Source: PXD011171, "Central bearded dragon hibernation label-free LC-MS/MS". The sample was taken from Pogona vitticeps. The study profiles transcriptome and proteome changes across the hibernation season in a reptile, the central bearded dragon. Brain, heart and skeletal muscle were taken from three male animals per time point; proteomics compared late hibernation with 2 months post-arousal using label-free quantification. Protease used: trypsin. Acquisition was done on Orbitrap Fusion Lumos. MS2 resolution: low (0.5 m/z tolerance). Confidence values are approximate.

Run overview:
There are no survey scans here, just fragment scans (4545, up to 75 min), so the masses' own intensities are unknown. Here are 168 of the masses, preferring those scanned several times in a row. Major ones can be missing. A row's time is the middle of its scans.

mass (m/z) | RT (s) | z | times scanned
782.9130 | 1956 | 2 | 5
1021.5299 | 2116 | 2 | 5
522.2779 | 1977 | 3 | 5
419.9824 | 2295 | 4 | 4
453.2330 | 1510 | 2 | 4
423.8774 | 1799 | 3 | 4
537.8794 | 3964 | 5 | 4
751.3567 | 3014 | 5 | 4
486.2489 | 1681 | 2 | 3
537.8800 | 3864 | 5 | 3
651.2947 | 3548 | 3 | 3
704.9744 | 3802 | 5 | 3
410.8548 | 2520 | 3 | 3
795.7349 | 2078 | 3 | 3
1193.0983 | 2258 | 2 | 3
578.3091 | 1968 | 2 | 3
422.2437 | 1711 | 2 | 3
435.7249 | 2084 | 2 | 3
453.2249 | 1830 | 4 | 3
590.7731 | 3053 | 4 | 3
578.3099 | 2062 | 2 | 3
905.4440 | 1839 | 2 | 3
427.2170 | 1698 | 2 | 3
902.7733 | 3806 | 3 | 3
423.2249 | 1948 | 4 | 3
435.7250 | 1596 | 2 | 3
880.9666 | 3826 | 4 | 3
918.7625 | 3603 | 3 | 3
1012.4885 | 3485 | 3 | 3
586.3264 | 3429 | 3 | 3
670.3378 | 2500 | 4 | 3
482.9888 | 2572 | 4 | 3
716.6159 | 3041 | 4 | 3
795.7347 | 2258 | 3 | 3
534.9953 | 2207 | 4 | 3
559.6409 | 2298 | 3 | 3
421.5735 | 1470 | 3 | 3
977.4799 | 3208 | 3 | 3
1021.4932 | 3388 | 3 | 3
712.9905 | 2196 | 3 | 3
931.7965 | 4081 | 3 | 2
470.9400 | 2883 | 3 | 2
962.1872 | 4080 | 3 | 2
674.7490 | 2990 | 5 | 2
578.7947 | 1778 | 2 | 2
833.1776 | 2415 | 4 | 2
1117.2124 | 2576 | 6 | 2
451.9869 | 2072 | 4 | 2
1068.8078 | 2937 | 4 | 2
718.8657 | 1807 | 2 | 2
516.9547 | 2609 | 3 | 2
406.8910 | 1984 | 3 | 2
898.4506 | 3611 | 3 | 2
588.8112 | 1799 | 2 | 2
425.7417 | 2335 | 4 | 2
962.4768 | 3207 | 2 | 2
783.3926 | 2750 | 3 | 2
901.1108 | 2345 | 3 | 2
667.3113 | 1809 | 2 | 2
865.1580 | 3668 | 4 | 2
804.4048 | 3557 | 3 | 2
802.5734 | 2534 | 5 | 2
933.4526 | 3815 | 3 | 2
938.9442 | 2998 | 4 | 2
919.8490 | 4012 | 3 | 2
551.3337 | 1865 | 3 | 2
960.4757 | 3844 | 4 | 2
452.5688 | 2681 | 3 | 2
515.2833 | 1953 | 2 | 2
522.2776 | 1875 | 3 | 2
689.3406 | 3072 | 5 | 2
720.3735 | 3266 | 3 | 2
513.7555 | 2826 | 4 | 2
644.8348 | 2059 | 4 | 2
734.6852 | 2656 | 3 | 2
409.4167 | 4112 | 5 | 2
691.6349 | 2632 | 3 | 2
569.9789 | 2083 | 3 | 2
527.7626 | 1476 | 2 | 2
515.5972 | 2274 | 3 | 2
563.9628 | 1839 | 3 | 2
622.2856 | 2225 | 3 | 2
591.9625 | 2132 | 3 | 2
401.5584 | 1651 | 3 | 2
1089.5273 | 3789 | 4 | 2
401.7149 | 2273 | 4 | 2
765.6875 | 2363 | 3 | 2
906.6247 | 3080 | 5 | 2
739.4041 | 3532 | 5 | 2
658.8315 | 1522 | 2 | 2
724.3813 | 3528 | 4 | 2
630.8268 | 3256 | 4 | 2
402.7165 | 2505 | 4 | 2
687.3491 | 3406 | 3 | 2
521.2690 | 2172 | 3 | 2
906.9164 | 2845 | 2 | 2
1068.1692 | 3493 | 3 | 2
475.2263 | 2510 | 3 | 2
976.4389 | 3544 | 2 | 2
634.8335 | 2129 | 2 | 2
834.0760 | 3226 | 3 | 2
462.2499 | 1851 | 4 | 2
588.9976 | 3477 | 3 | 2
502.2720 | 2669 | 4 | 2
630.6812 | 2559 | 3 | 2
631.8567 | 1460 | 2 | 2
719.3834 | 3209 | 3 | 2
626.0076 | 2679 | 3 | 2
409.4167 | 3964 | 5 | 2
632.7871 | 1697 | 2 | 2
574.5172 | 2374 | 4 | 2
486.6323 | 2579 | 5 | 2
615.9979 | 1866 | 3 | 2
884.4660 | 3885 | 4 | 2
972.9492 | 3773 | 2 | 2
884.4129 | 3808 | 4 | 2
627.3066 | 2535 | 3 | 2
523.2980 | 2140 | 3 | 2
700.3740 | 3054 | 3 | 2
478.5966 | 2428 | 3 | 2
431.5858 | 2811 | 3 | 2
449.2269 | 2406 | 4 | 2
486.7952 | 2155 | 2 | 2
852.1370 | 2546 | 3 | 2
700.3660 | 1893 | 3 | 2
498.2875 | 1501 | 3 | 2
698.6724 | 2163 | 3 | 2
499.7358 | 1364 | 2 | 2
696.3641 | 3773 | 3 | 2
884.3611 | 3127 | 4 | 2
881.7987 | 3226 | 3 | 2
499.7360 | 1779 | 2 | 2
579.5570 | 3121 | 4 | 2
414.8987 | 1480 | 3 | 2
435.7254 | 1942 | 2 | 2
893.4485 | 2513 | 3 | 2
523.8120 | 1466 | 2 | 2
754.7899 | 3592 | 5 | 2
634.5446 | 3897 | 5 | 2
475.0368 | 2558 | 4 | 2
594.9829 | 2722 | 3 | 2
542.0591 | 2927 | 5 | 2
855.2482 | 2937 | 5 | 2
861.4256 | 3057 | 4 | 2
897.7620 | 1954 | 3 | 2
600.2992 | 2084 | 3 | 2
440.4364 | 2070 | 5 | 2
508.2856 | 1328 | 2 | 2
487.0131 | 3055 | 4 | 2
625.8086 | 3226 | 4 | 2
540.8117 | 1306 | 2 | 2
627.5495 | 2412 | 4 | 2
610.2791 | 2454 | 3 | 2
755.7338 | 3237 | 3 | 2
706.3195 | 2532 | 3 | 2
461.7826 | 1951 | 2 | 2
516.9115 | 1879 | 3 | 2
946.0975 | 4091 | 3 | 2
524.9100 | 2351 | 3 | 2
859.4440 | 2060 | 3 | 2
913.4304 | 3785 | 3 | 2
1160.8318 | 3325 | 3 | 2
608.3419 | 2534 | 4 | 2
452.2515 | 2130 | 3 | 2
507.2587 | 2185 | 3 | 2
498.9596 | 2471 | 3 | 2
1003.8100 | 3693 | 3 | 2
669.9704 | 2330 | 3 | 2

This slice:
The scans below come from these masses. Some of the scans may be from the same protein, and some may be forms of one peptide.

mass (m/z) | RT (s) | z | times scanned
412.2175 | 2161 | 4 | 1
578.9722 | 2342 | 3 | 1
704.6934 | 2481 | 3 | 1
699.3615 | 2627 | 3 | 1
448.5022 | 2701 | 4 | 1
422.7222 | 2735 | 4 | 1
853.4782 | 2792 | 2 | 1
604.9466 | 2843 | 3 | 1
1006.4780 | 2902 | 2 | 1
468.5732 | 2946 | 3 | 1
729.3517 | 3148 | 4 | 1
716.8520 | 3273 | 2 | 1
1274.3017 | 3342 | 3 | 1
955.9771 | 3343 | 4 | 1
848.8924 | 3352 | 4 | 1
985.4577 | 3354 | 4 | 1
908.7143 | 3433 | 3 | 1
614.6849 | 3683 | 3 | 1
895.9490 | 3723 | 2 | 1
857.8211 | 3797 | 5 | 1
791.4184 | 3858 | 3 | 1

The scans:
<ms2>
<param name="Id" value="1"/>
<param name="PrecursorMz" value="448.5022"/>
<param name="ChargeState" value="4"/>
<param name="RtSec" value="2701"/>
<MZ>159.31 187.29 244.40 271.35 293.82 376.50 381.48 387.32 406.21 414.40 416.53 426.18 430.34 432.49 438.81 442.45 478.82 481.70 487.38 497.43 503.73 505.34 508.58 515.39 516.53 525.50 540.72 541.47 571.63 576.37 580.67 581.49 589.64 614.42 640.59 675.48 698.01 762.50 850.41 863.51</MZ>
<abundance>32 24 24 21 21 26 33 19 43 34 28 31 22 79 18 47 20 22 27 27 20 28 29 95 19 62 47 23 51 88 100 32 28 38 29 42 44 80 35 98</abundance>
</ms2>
Peak labels: {"505.34": "y4", "576.37": "y5 +A", "675.48": "y6 +V", "762.50": "y7 +S", "863.51": "y8 +T", "432.49": "y8^2", "481.70": "y9^2 +V", "525.50": "y10^2 +S", "589.64": "y11^2 +Q", "614.42": "b6", "487.38": "y4-18 or a5", "515.39": "b10^2 or b5"}
Assignment: TKEGVVQSVTSVAEKTK
Match confidence: high

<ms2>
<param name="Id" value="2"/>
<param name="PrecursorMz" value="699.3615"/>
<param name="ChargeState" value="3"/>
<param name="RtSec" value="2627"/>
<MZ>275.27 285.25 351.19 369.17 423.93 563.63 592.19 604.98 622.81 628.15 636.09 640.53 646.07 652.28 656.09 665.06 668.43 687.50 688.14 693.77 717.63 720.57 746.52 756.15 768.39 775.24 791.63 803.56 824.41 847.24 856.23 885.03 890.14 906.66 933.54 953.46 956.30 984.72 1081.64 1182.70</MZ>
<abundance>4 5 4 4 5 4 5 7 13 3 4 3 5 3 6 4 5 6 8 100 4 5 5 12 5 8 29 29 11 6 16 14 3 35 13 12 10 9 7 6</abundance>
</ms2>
Peak labels: {"275.27": "y3 +GAK", "668.43": "y6 +MYV", "824.41": "y8 +GV", "953.46": "y9 +E", "1081.64": "y10 +K", "1182.70": "y11 +T", "656.09": "y12^2 +K", "720.57": "y13^2 +E", "756.15": "y14^2 +A", "791.63": "y15^2 +A", "856.23": "y16^2 +E", "906.66": "y17^2 +T", "956.30": "y18^2 +V", "984.72": "y19^2 +G", "285.25": "b3 +QGV", "369.17": "b4-17", "768.39": "b8-18", "693.77": "precursor-18^3"}
Assignment: QGVTEAAEKTKEGVMYVGAK
Match confidence: high

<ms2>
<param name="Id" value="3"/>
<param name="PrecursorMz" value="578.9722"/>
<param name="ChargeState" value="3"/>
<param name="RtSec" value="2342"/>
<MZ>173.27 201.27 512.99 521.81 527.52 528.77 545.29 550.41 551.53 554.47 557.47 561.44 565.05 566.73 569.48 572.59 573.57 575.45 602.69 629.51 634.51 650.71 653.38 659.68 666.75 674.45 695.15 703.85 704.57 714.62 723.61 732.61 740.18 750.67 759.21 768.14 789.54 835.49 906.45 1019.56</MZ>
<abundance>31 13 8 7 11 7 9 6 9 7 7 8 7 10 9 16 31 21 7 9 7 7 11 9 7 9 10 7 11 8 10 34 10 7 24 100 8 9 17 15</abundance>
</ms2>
Peak labels: {"835.49": "y7", "906.45": "y8 +A", "1019.56": "y9 +I", "602.69": "y11^2 +GK", "653.38": "y12^2 +T", "703.85": "y13^2 +T", "732.61": "y14^2 +G", "768.14": "y15^2 +A", "201.27": "b2 +SL", "695.15": "y13-18^2", "723.61": "y14-18^2", "750.67": "b15-18^2", "173.27": "a2", "759.21": "y15-18^2 or b15^2"}
Assignment: SLAGTTGKIATYHESAK
Match confidence: high

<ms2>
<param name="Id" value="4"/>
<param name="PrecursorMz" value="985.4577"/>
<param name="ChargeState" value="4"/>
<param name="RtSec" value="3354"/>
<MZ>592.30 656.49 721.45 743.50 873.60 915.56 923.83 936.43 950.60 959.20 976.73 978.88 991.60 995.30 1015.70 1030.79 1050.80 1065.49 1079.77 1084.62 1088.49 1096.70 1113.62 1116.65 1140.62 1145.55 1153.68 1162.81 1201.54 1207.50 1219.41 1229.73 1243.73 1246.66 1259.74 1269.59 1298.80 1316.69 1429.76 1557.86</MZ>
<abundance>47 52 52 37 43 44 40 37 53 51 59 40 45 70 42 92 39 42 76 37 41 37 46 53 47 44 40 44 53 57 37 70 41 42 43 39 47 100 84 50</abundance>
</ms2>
Peak labels: {"592.30": "y5", "721.45": "y6 +E", "1207.50": "y10", "1246.66": "b12", "873.60": "b17^2", "923.83": "b18^2 +T", "995.30": "b20^2 +AA", "1030.79": "b21^2 +A", "1116.65": "b32^3"}
Assignment: APSKVTDALPEHELEGATAAAVVDDDEEEDIEAMQSR
Match confidence: fairly high

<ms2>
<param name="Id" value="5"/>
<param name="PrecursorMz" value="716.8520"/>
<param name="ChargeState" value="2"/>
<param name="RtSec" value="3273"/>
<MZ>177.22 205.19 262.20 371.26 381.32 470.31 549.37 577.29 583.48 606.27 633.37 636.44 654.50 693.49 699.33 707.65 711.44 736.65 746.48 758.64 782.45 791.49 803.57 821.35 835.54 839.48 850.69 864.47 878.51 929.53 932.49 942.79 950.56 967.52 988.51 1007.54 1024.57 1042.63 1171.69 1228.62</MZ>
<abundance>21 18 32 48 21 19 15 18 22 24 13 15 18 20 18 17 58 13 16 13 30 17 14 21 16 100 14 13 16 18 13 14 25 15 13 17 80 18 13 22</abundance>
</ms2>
Peak labels: {"371.26": "y3 +HSQ", "470.31": "y4 +V", "583.48": "y5 +L", "654.50": "y6 +A", "711.44": "y7 +G", "782.45": "y8 +A", "839.48": "y9 +G", "967.52": "y10 +Q", "1024.57": "y11 +G", "1171.69": "y12 +F", "1228.62": "y13 +G", "205.19": "b2 +GF", "262.20": "b3 +G", "636.44": "y6-18", "693.49": "y7-18", "950.56": "y10-17", "1007.54": "y11-17", "577.29": "b6-17", "633.37": "b7-18", "177.22": "a2", "381.32": "a4"}
Assignment: GFGFGQGAGALVHSQ
Match confidence: high

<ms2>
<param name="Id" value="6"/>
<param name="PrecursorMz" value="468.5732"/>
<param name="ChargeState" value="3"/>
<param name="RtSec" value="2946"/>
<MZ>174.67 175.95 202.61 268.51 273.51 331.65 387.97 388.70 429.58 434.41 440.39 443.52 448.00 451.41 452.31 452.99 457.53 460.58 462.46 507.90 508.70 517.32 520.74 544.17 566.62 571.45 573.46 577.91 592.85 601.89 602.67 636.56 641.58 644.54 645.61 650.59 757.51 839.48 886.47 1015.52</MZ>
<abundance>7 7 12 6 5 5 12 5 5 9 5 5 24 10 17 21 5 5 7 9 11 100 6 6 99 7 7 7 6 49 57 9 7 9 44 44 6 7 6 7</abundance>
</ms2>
Peak labels: {"387.97": "y6^2", "452.31": "y7^2 +E", "566.62": "y9^2 +VE", "601.89": "y10^2 +A", "645.61": "y11^2 +S", "757.51": "y6-17", "886.47": "y7-17", "1015.52": "y8-17", "507.90": "y8-18^2", "592.85": "y10-18^2", "636.56": "y11-18^2"}
Assignment: NSAVEELAQMRR
Match confidence: high

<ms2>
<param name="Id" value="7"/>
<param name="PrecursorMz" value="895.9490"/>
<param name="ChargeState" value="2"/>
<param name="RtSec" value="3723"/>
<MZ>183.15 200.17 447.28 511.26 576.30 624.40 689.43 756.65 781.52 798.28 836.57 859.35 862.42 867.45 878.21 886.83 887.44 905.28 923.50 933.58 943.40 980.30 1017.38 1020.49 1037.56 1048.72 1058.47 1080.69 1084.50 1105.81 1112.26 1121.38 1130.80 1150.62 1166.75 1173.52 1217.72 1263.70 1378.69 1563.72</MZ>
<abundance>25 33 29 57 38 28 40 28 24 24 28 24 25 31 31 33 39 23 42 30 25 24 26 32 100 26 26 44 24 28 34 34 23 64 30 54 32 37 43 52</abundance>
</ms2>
Peak labels: {"447.28": "y4", "576.30": "y5 +E", "689.43": "y6 +I", "836.57": "y7 +F", "923.50": "y8 +S", "1037.56": "y9 +N", "1150.62": "y10 +I", "1263.70": "y11 +L", "1378.69": "y12 +D", "1563.72": "y14 +GQ", "1020.49": "y9-17", "511.26": "b5-17", "624.40": "b6-17", "1084.50": "b10-18", "200.17": "a2", "887.44": "precursor-18^2"}
Assignment: QVGQDLINSFIENEGK
Match confidence: high

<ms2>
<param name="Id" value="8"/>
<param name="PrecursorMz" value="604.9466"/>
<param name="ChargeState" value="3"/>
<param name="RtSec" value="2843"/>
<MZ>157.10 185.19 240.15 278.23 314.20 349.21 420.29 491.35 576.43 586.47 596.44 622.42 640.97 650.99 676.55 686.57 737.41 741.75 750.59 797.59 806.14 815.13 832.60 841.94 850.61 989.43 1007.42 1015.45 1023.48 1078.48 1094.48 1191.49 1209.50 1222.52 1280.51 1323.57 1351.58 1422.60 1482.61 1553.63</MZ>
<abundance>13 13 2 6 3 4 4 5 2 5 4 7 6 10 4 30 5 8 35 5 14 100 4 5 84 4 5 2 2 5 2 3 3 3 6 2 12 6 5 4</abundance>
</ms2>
Peak labels: {"278.23": "y2 +MK", "349.21": "y3 +A", "420.29": "y4 +A", "491.35": "y5 +A", "622.42": "y6 +M", "737.41": "y7 +D", "1015.45": "y9 +YD", "586.47": "y10^2 +R", "650.99": "y11^2 +E", "686.57": "y12^2 +A", "750.59": "y13^2 +Q", "815.13": "y14^2 +E", "850.61": "y15^2 +A", "185.19": "b2 +LA", "314.20": "b3 +E", "1191.49": "b10", "596.44": "b10^2", "1482.61": "y13-17", "806.14": "y14-18^2", "157.10": "a2", "741.75": "y13-18^2 or y13-17^2"}
Assignment: LAEQAERYDDMAAAMK
Match confidence: high

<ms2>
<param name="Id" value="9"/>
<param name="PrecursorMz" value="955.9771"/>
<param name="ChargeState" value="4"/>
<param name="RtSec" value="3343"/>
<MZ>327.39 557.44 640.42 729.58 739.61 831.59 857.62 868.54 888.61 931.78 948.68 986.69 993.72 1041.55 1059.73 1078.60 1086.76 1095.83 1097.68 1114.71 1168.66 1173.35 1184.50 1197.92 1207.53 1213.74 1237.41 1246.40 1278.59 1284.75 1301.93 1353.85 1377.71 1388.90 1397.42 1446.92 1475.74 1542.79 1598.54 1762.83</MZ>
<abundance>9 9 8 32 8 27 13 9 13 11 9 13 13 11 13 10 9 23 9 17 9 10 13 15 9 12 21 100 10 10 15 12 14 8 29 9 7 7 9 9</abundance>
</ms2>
Peak labels: {"729.58": "y7", "857.62": "y8 +K", "986.69": "y9 +E", "1114.71": "y10 +Q", "1213.74": "y11 +V", "1284.75": "y12 +A", "1542.79": "y14 +EE", "993.72": "y18^2", "1095.83": "y20^2 +GF", "1197.92": "y22^2 +GF", "1246.40": "y23^2 +P", "1353.85": "y25^2 +SQ", "1397.42": "y26^2 +S", "1446.92": "y27^2 +V", "1598.54": "y30^2 +SDT", "1086.76": "y20-18^2", "1237.41": "y23-18^2", "1097.68": "b12-18 or y10-17"}
Assignment: ASLPSGISDTVSSQPGFGFGEKEEEAVQEKPLEATAK
Match confidence: fairly high

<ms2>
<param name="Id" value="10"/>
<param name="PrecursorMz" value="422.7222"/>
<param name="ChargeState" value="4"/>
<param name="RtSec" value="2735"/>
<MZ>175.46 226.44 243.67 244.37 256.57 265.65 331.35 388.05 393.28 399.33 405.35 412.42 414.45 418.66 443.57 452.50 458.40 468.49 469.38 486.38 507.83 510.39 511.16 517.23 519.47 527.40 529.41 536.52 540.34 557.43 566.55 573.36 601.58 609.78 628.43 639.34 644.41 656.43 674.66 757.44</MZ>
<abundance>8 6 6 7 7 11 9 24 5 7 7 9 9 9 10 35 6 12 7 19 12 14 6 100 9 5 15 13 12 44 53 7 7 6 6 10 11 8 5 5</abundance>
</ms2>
Compared with scan 6, this peptide measures about 284.16 Da heavier. Shared peaks include scan 6's y6^2, y7^2 and y9^2.
Peak labels: {"331.35": "y2 +RR", "388.05": "y6^2", "452.50": "y7^2 +E", "517.23": "y8^2 +E", "566.55": "y9^2 +V", "399.33": "b3 +QRN", "486.38": "b4 +S", "243.67": "b4^2", "557.43": "b5 +A", "656.43": "b6 +V", "393.28": "b7^2 +E", "573.36": "y4-17", "644.41": "y5-17", "443.57": "y7-18^2", "507.83": "y8-18^2", "540.34": "b5-17", "639.34": "b6-17", "529.41": "a5", "628.43": "a6", "418.66": "precursor-18^4"}
Assignment: QRNSAVEELAQMRR
Match confidence: high

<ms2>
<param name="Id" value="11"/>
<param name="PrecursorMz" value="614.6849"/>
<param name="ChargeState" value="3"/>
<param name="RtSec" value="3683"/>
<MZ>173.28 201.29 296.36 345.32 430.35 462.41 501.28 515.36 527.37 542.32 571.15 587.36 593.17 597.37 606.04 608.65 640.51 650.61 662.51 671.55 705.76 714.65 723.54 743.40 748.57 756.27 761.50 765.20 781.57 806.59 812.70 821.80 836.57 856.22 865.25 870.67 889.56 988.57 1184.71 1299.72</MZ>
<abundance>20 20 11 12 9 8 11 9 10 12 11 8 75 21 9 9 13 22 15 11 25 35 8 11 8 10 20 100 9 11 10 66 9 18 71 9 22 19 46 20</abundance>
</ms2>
Peak labels: {"462.41": "y4", "662.51": "y6 +AE", "761.50": "y7 +V", "889.56": "y8 +K", "988.57": "y9 +V", "1184.71": "y11 +PV", "593.17": "y11^2", "1299.72": "y12 +D", "650.61": "y12^2", "714.65": "y13^2 +Q", "765.20": "y14^2 +T", "821.80": "y15^2 +L", "865.25": "y16^2 +S", "201.29": "b2 +LS", "743.40": "y7-18", "856.22": "y16-18^2", "640.51": "b6-18", "836.57": "b8-18", "173.28": "a2", "515.36": "a5", "296.36": "y5^2 or b3-18", "812.70": "y15-18^2 or b15^2"}
Assignment: LSLTQDPVVKVAEIMAK
Match confidence: high

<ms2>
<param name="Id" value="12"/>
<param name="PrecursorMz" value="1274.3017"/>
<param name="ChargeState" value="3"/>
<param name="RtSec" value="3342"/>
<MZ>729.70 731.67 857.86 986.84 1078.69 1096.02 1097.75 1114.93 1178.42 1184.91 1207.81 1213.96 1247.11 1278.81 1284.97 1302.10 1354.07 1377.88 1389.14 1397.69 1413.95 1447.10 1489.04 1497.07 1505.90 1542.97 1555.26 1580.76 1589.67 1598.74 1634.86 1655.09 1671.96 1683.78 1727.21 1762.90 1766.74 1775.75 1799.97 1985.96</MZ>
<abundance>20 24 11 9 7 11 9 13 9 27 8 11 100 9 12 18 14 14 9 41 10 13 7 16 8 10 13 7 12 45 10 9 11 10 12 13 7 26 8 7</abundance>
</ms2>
The same neutral mass as scan 9, in a different charge state and at about the same time. Recurring here: that scan's y10, y11, y12, y14, y20^2, y25^2, y27^2 and y30^2.
Peak labels: {"729.70": "y7", "857.86": "y8 +K", "986.84": "y9 +E", "1114.93": "y10 +Q", "1213.96": "y11 +V", "1284.97": "y12 +A", "1413.95": "y13 +E", "1542.97": "y14 +E", "1671.96": "y15 +E", "1799.97": "y16 +K", "1985.96": "y18 +GE", "1096.02": "y20^2 +GF", "1354.07": "y25^2", "1447.10": "y27^2 +VS", "1598.74": "y30^2 +SDT", "1683.78": "y32^2 +GI", "1727.21": "y33^2 +S", "1775.75": "y34^2 +P", "1589.67": "y30-18^2", "1766.74": "y34-18^2", "1184.91": "b13-18", "1097.75": "b12-18 or y10-17", "1655.09": "y31^2 or y15-17"}
Assignment: ASLPSGISDTVSSQPGFGFGEKEEEAVQEKPLEATAK
Match confidence: high

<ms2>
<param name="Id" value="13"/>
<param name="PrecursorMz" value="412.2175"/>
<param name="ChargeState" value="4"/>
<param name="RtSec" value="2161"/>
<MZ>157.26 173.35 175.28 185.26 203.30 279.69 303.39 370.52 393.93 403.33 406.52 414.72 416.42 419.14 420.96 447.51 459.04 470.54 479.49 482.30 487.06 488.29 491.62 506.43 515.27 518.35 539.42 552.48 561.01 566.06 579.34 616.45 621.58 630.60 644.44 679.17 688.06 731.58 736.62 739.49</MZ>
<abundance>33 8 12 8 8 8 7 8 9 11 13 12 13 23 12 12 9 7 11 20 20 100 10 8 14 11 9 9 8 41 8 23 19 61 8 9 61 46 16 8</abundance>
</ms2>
Peak labels: {"175.28": "y1 +R", "303.39": "y2 +Q", "416.42": "y3 +L", "616.45": "y5 +EA", "566.06": "y9^2", "630.60": "y10^2 +E", "420.96": "y10^3", "688.06": "y11^2 +D", "731.58": "y12^2 +S", "488.29": "y12^3", "185.26": "b2 +AL", "736.62": "b13^2", "491.62": "b13^3", "470.54": "y4-17", "506.43": "y8-18^2", "157.26": "a2 or y1-18"}
Assignment: ALSDETREKEALQR
Match confidence: high

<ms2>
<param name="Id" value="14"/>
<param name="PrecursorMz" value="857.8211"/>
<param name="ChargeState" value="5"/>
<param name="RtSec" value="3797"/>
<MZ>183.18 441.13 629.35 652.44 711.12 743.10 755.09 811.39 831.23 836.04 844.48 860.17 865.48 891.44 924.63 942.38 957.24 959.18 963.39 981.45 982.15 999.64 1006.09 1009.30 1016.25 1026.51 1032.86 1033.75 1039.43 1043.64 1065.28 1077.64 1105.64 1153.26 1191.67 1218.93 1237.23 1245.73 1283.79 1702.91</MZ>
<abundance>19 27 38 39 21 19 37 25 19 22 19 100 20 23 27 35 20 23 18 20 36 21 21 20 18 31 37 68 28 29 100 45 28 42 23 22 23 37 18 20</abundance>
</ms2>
Peak labels: no assignments
Assignment: unidentified

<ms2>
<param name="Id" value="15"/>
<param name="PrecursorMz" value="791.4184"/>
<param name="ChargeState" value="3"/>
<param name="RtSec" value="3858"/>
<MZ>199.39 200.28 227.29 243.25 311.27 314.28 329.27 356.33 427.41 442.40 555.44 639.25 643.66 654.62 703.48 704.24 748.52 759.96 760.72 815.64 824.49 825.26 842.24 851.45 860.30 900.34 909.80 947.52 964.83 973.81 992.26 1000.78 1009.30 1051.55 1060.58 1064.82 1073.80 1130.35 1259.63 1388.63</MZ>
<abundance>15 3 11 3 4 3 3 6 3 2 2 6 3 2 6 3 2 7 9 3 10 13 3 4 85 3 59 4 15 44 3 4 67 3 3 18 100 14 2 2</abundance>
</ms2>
Peak labels: {"703.48": "y12^2", "759.96": "y13^2 +L", "824.49": "y14^2 +E", "860.30": "y15^2 +A", "909.80": "y16^2 +V", "973.81": "y17^2 +Q", "1009.30": "y18^2 +A", "1073.80": "y19^2 +E", "1130.35": "y20^2 +L", "227.29": "b2 +LL", "356.33": "b3 +E", "427.41": "b4 +A", "555.44": "b5 +Q", "654.62": "b6 +V", "442.40": "y3-17", "947.52": "y8-17", "1060.58": "y9-17", "1259.63": "y11-17", "815.64": "y14-18^2", "1064.82": "y19-18^2", "199.39": "a2", "964.83": "y17-18^2 or y8"}
Assignment: LLEAQVAELEQALSETSTRQR
Match confidence: high

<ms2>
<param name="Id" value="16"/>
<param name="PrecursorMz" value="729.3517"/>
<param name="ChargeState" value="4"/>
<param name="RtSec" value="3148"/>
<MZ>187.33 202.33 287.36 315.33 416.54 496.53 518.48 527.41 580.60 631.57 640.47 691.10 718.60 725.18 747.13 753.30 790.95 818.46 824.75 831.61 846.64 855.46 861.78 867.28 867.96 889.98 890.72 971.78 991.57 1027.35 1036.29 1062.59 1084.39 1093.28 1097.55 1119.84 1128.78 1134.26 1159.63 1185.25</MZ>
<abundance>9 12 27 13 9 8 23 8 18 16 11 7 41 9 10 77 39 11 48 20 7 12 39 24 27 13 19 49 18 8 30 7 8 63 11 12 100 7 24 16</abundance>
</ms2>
Peak labels: {"518.48": "y5", "631.57": "y6 +L", "718.60": "y7 +S", "831.61": "y8 +I", "416.54": "y8^2", "991.57": "y9 +C[+57.0215]", "496.53": "y9^2", "1062.59": "y10 +A", "1159.63": "y11 +P", "580.60": "y11^2", "846.64": "y15^2", "889.98": "y16^2 +S", "971.78": "y17^2 +Y", "1036.29": "y18^2 +E", "691.10": "y18^3", "1093.28": "y19^2 +N", "1128.78": "y20^2 +A", "1185.25": "y21^2 +I", "867.28": "y23^3 +ET", "202.33": "b3 +SGG", "315.33": "b4 +I", "1027.35": "y18-18^2", "1084.39": "y19-18^2", "1119.84": "y20-18^2", "527.41": "b6-18", "640.47": "b7-18", "287.36": "a4", "818.46": "b15-18^2 or y22-18^3"}
Assignment: SGGIETIANEYSDRC[+57.0215]TPAC[+57.0215]ISLGSKAR with an M+1 precursor
Match confidence: high

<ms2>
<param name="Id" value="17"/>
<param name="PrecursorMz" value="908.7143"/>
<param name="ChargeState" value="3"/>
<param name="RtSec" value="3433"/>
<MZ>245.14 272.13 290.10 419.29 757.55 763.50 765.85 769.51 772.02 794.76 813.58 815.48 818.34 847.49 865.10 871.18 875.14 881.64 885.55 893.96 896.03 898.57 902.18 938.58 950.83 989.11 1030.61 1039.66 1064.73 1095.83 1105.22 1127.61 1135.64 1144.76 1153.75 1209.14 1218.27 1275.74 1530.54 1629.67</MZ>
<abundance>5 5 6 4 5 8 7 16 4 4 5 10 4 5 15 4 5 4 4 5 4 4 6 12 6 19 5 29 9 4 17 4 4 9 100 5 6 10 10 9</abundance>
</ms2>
Peak labels: {"1530.54": "y11", "765.85": "y11^2", "1629.67": "y12 +V", "815.48": "y12^2", "865.10": "y13^2 +V", "938.58": "y14^2 +F", "989.11": "y15^2 +T", "1039.66": "y16^2 +T", "1105.22": "y17^2 +M", "1153.75": "y18^2 +P", "769.51": "y18^3", "1218.27": "y19^2 +E", "1275.74": "y20^2 +D", "290.10": "b3 +SSD", "419.29": "b4 +E", "1030.61": "y16-18^2", "1144.76": "y18-18^2", "1209.14": "y19-18^2", "272.13": "b3-18"}
Assignment: SSDEPMTTFVVC[+57.0215]NEC[+57.0215]GNRWKFC[+57.0215]
Match confidence: high

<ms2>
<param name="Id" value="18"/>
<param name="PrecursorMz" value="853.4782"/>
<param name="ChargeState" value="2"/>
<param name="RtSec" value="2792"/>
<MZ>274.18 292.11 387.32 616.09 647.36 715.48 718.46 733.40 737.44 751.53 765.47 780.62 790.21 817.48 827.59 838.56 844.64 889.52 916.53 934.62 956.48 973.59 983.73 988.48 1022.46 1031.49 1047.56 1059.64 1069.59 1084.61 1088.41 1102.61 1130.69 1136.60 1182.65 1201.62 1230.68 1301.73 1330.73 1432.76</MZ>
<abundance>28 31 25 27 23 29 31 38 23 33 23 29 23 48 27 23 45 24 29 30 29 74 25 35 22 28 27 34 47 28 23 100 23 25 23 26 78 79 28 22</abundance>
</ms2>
Peak labels: {"647.36": "y6", "718.46": "y7 +A", "817.48": "y8 +V", "916.53": "y9 +V", "973.59": "y10 +G", "1102.61": "y11 +E", "1230.68": "y12 +K", "616.09": "y12^2", "1301.73": "y13 +A", "751.53": "y15^2 +SI", "292.11": "b3 +GFS", "733.40": "b7", "889.52": "b9 +GV", "988.48": "b10 +V", "1059.64": "b11 +A", "1130.69": "b12 +A", "1201.62": "b13 +A", "1330.73": "b14 +E", "780.62": "b16^2 +KT", "956.48": "y10-17", "1084.61": "y11-18", "274.18": "b3-18", "715.48": "b7-18", "844.64": "precursor-18^2"}
Assignment: GFSIAKEGVVAAAEKTK
Match confidence: high

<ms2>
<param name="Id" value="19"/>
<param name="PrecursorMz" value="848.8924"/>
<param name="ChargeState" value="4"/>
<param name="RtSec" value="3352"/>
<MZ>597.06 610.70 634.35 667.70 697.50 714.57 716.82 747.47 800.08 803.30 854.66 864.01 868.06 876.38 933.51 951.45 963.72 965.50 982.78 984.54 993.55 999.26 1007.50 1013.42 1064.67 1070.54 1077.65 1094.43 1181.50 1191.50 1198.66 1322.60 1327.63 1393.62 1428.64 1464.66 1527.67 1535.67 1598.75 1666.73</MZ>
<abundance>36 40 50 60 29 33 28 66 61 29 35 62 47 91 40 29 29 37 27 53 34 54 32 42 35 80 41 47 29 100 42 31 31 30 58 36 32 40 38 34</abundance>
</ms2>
Peak labels: {"634.35": "y5", "747.47": "y6 +L", "876.38": "y7 +E", "1013.42": "y8 +H", "1070.54": "y9 +G", "1198.66": "y10 +Q", "1327.63": "y11 +E", "1428.64": "y12 +T", "1527.67": "y13 +V", "1598.75": "y14 +A", "800.08": "y14^2", "864.01": "y15^2 +K", "667.70": "y18^3 +AAM", "984.54": "y26^3", "1191.50": "b10", "1322.60": "b11 +M", "1393.62": "b12 +A", "697.50": "b12^2", "1464.66": "b13 +A", "1535.67": "b14 +A", "1666.73": "b15 +M", "933.51": "b17^2 +KA", "982.78": "b18^2 +V", "1181.50": "y10-17 or b22-18^2"}
Assignment: LAEQAERYDDMAAAMKAVTEQGHELSNEER
Match confidence: high

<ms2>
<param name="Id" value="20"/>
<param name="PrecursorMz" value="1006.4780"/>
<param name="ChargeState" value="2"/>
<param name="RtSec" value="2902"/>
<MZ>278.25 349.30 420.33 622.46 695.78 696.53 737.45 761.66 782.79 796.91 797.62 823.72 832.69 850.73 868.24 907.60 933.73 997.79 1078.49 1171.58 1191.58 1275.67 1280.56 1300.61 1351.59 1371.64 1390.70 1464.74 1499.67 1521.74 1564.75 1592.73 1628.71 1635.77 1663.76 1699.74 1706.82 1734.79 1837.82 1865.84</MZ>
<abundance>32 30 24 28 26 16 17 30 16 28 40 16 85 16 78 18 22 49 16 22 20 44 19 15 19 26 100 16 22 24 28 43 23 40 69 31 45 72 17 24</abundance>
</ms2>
Compared with scan 8, this peptide measures about 199.12 Da heavier. Shared peaks include that scan's y2, y3, y4, y6, y7 and y15^2. Shifted by that mass, divided by the ion's charge: that scan's b10 to 1390.70 (b12 here), b10^2 to 695.78 (b12^2 here).
Peak labels: {"278.25": "y2 +MK", "349.30": "y3 +A", "420.33": "y4 +A", "622.46": "y6 +MA", "737.45": "y7 +D", "1171.58": "y10 +RYD", "1300.61": "y11 +E", "1371.64": "y12 +A", "1499.67": "y13 +Q", "1628.71": "y14 +E", "1699.74": "y15 +A", "850.73": "y15^2", "1275.67": "b11", "1390.70": "b12 +D", "695.78": "b12^2", "1521.74": "b13 +M", "761.66": "b13^2", "1592.73": "b14 +A", "796.91": "b14^2", "1663.76": "b15 +A", "832.69": "b15^2", "1734.79": "b16 +A", "868.24": "b16^2", "1865.84": "b17 +M", "933.73": "b17^2", "1564.75": "a14", "1837.82": "a17", "997.79": "precursor-18^2"}
Assignment: AKLAEQAERYDDMAAAMK
Match confidence: high

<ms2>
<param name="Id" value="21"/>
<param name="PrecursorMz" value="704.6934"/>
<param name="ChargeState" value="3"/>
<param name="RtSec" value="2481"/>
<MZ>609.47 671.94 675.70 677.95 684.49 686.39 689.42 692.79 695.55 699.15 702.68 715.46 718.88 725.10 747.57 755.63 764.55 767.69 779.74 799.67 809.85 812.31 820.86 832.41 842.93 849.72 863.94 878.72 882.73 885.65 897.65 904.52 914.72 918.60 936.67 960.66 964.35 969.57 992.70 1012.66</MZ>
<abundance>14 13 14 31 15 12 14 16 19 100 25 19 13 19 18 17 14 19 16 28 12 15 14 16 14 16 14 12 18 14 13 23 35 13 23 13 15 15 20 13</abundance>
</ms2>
Compared with scan 2, the neutral mass is about 16.00 Da heavier. Shifted by that mass, divided by the ion's charge: scan 2's y6 to 684.49, y9 to 969.57, y15^2 to 799.67, y18^2 to 964.35, y19^2 to 992.70.
Peak labels: {"684.49": "y6", "969.57": "y9 +EGV", "799.67": "y15^2", "964.35": "y18^2 +VTE", "992.70": "y19^2 +G", "914.72": "y17^2 or b9", "699.15": "precursor-18^3"}
Assignment: QGVTEAAEKTKEGVM[+15.9949]YVGAK
Match confidence: fairly high

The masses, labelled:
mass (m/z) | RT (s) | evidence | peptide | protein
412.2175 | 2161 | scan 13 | ALSDETREKEALQR | CROCC
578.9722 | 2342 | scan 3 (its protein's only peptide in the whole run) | SLAGTTGKIATYHESAK | AMER2 (rests on one peptide)
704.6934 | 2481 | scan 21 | QGVTEAAEKTKEGVM[+15.9949]YVGAK | SNCG
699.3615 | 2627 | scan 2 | QGVTEAAEKTKEGVMYVGAK | SNCG
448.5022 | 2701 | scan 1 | TKEGVVQSVTSVAEKTK | SNCG
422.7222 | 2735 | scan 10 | QRNSAVEELAQMRR | CROCC
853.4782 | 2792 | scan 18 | GFSIAKEGVVAAAEKTK | SNCG
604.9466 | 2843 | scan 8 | LAEQAERYDDMAAAMK | YWHAB
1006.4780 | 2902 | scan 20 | AKLAEQAERYDDMAAAMK | YWHAB
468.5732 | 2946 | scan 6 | NSAVEELAQMRR | CROCC
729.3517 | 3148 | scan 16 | SGGIETIANEYSDRC[+57.0215]TPAC[+57.0215]ISLGSKAR with an M+1 precursor | HSPA4L
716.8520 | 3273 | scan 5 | GFGFGQGAGALVHSQ | CSRP1
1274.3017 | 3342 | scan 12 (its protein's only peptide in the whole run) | ASLPSGISDTVSSQPGFGFGEKEEEAVQEKPLEATAK | RTN4 (rests on one peptide)
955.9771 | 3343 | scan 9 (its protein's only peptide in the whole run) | ASLPSGISDTVSSQPGFGFGEKEEEAVQEKPLEATAK | RTN4 (rests on one peptide)
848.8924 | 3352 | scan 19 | LAEQAERYDDMAAAMKAVTEQGHELSNEER | YWHAB
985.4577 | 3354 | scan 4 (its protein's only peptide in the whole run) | APSKVTDALPEHELEGATAAAVVDDDEEEDIEAMQSR | Charged multivesicular body protein 3 isoform X3 (A0A6J0TT00) (rests on one peptide)
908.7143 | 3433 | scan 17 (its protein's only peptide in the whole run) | SSDEPMTTFVVC[+57.0215]NEC[+57.0215]GNRWKFC[+57.0215] | TCEA2 (rests on one peptide)
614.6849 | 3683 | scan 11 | LSLTQDPVVKVAEIMAK | HSPA4L
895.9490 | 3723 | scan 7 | QVGQDLINSFIENEGK | HSPA4L
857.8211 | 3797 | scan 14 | unlabelled | -
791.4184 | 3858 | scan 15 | LLEAQVAELEQALSETSTRQR | CROCC

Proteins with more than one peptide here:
- Scans 1, 2, 18 and 21: 3 peptides of Gamma-synuclein (SNCG, A0A6J0ULM1). These scans cover residues 7-60 of its 134 residues.
- Scans 6, 10, 13 and 15: 4 peptides of Rootletin isoform X1 (CROCC, A0ABM5EJZ7). These scans cover residues 918-931, 1280-1293 and 2014-2034 of its 2098 residues.
- Scans 7, 11 and 16: 3 peptides of Heat shock 70 kDa protein 4L (HSPA4L, A0A6J0SQF3). These scans cover residues 20-46, 593-608 and 760-776 of its 837 residues.
- Scans 8, 19 and 20: 3 peptides of 14-3-3 protein beta/alpha (YWHAB, A0A6J0TBJ5). These scans cover residues 10-41 of its 244 residues.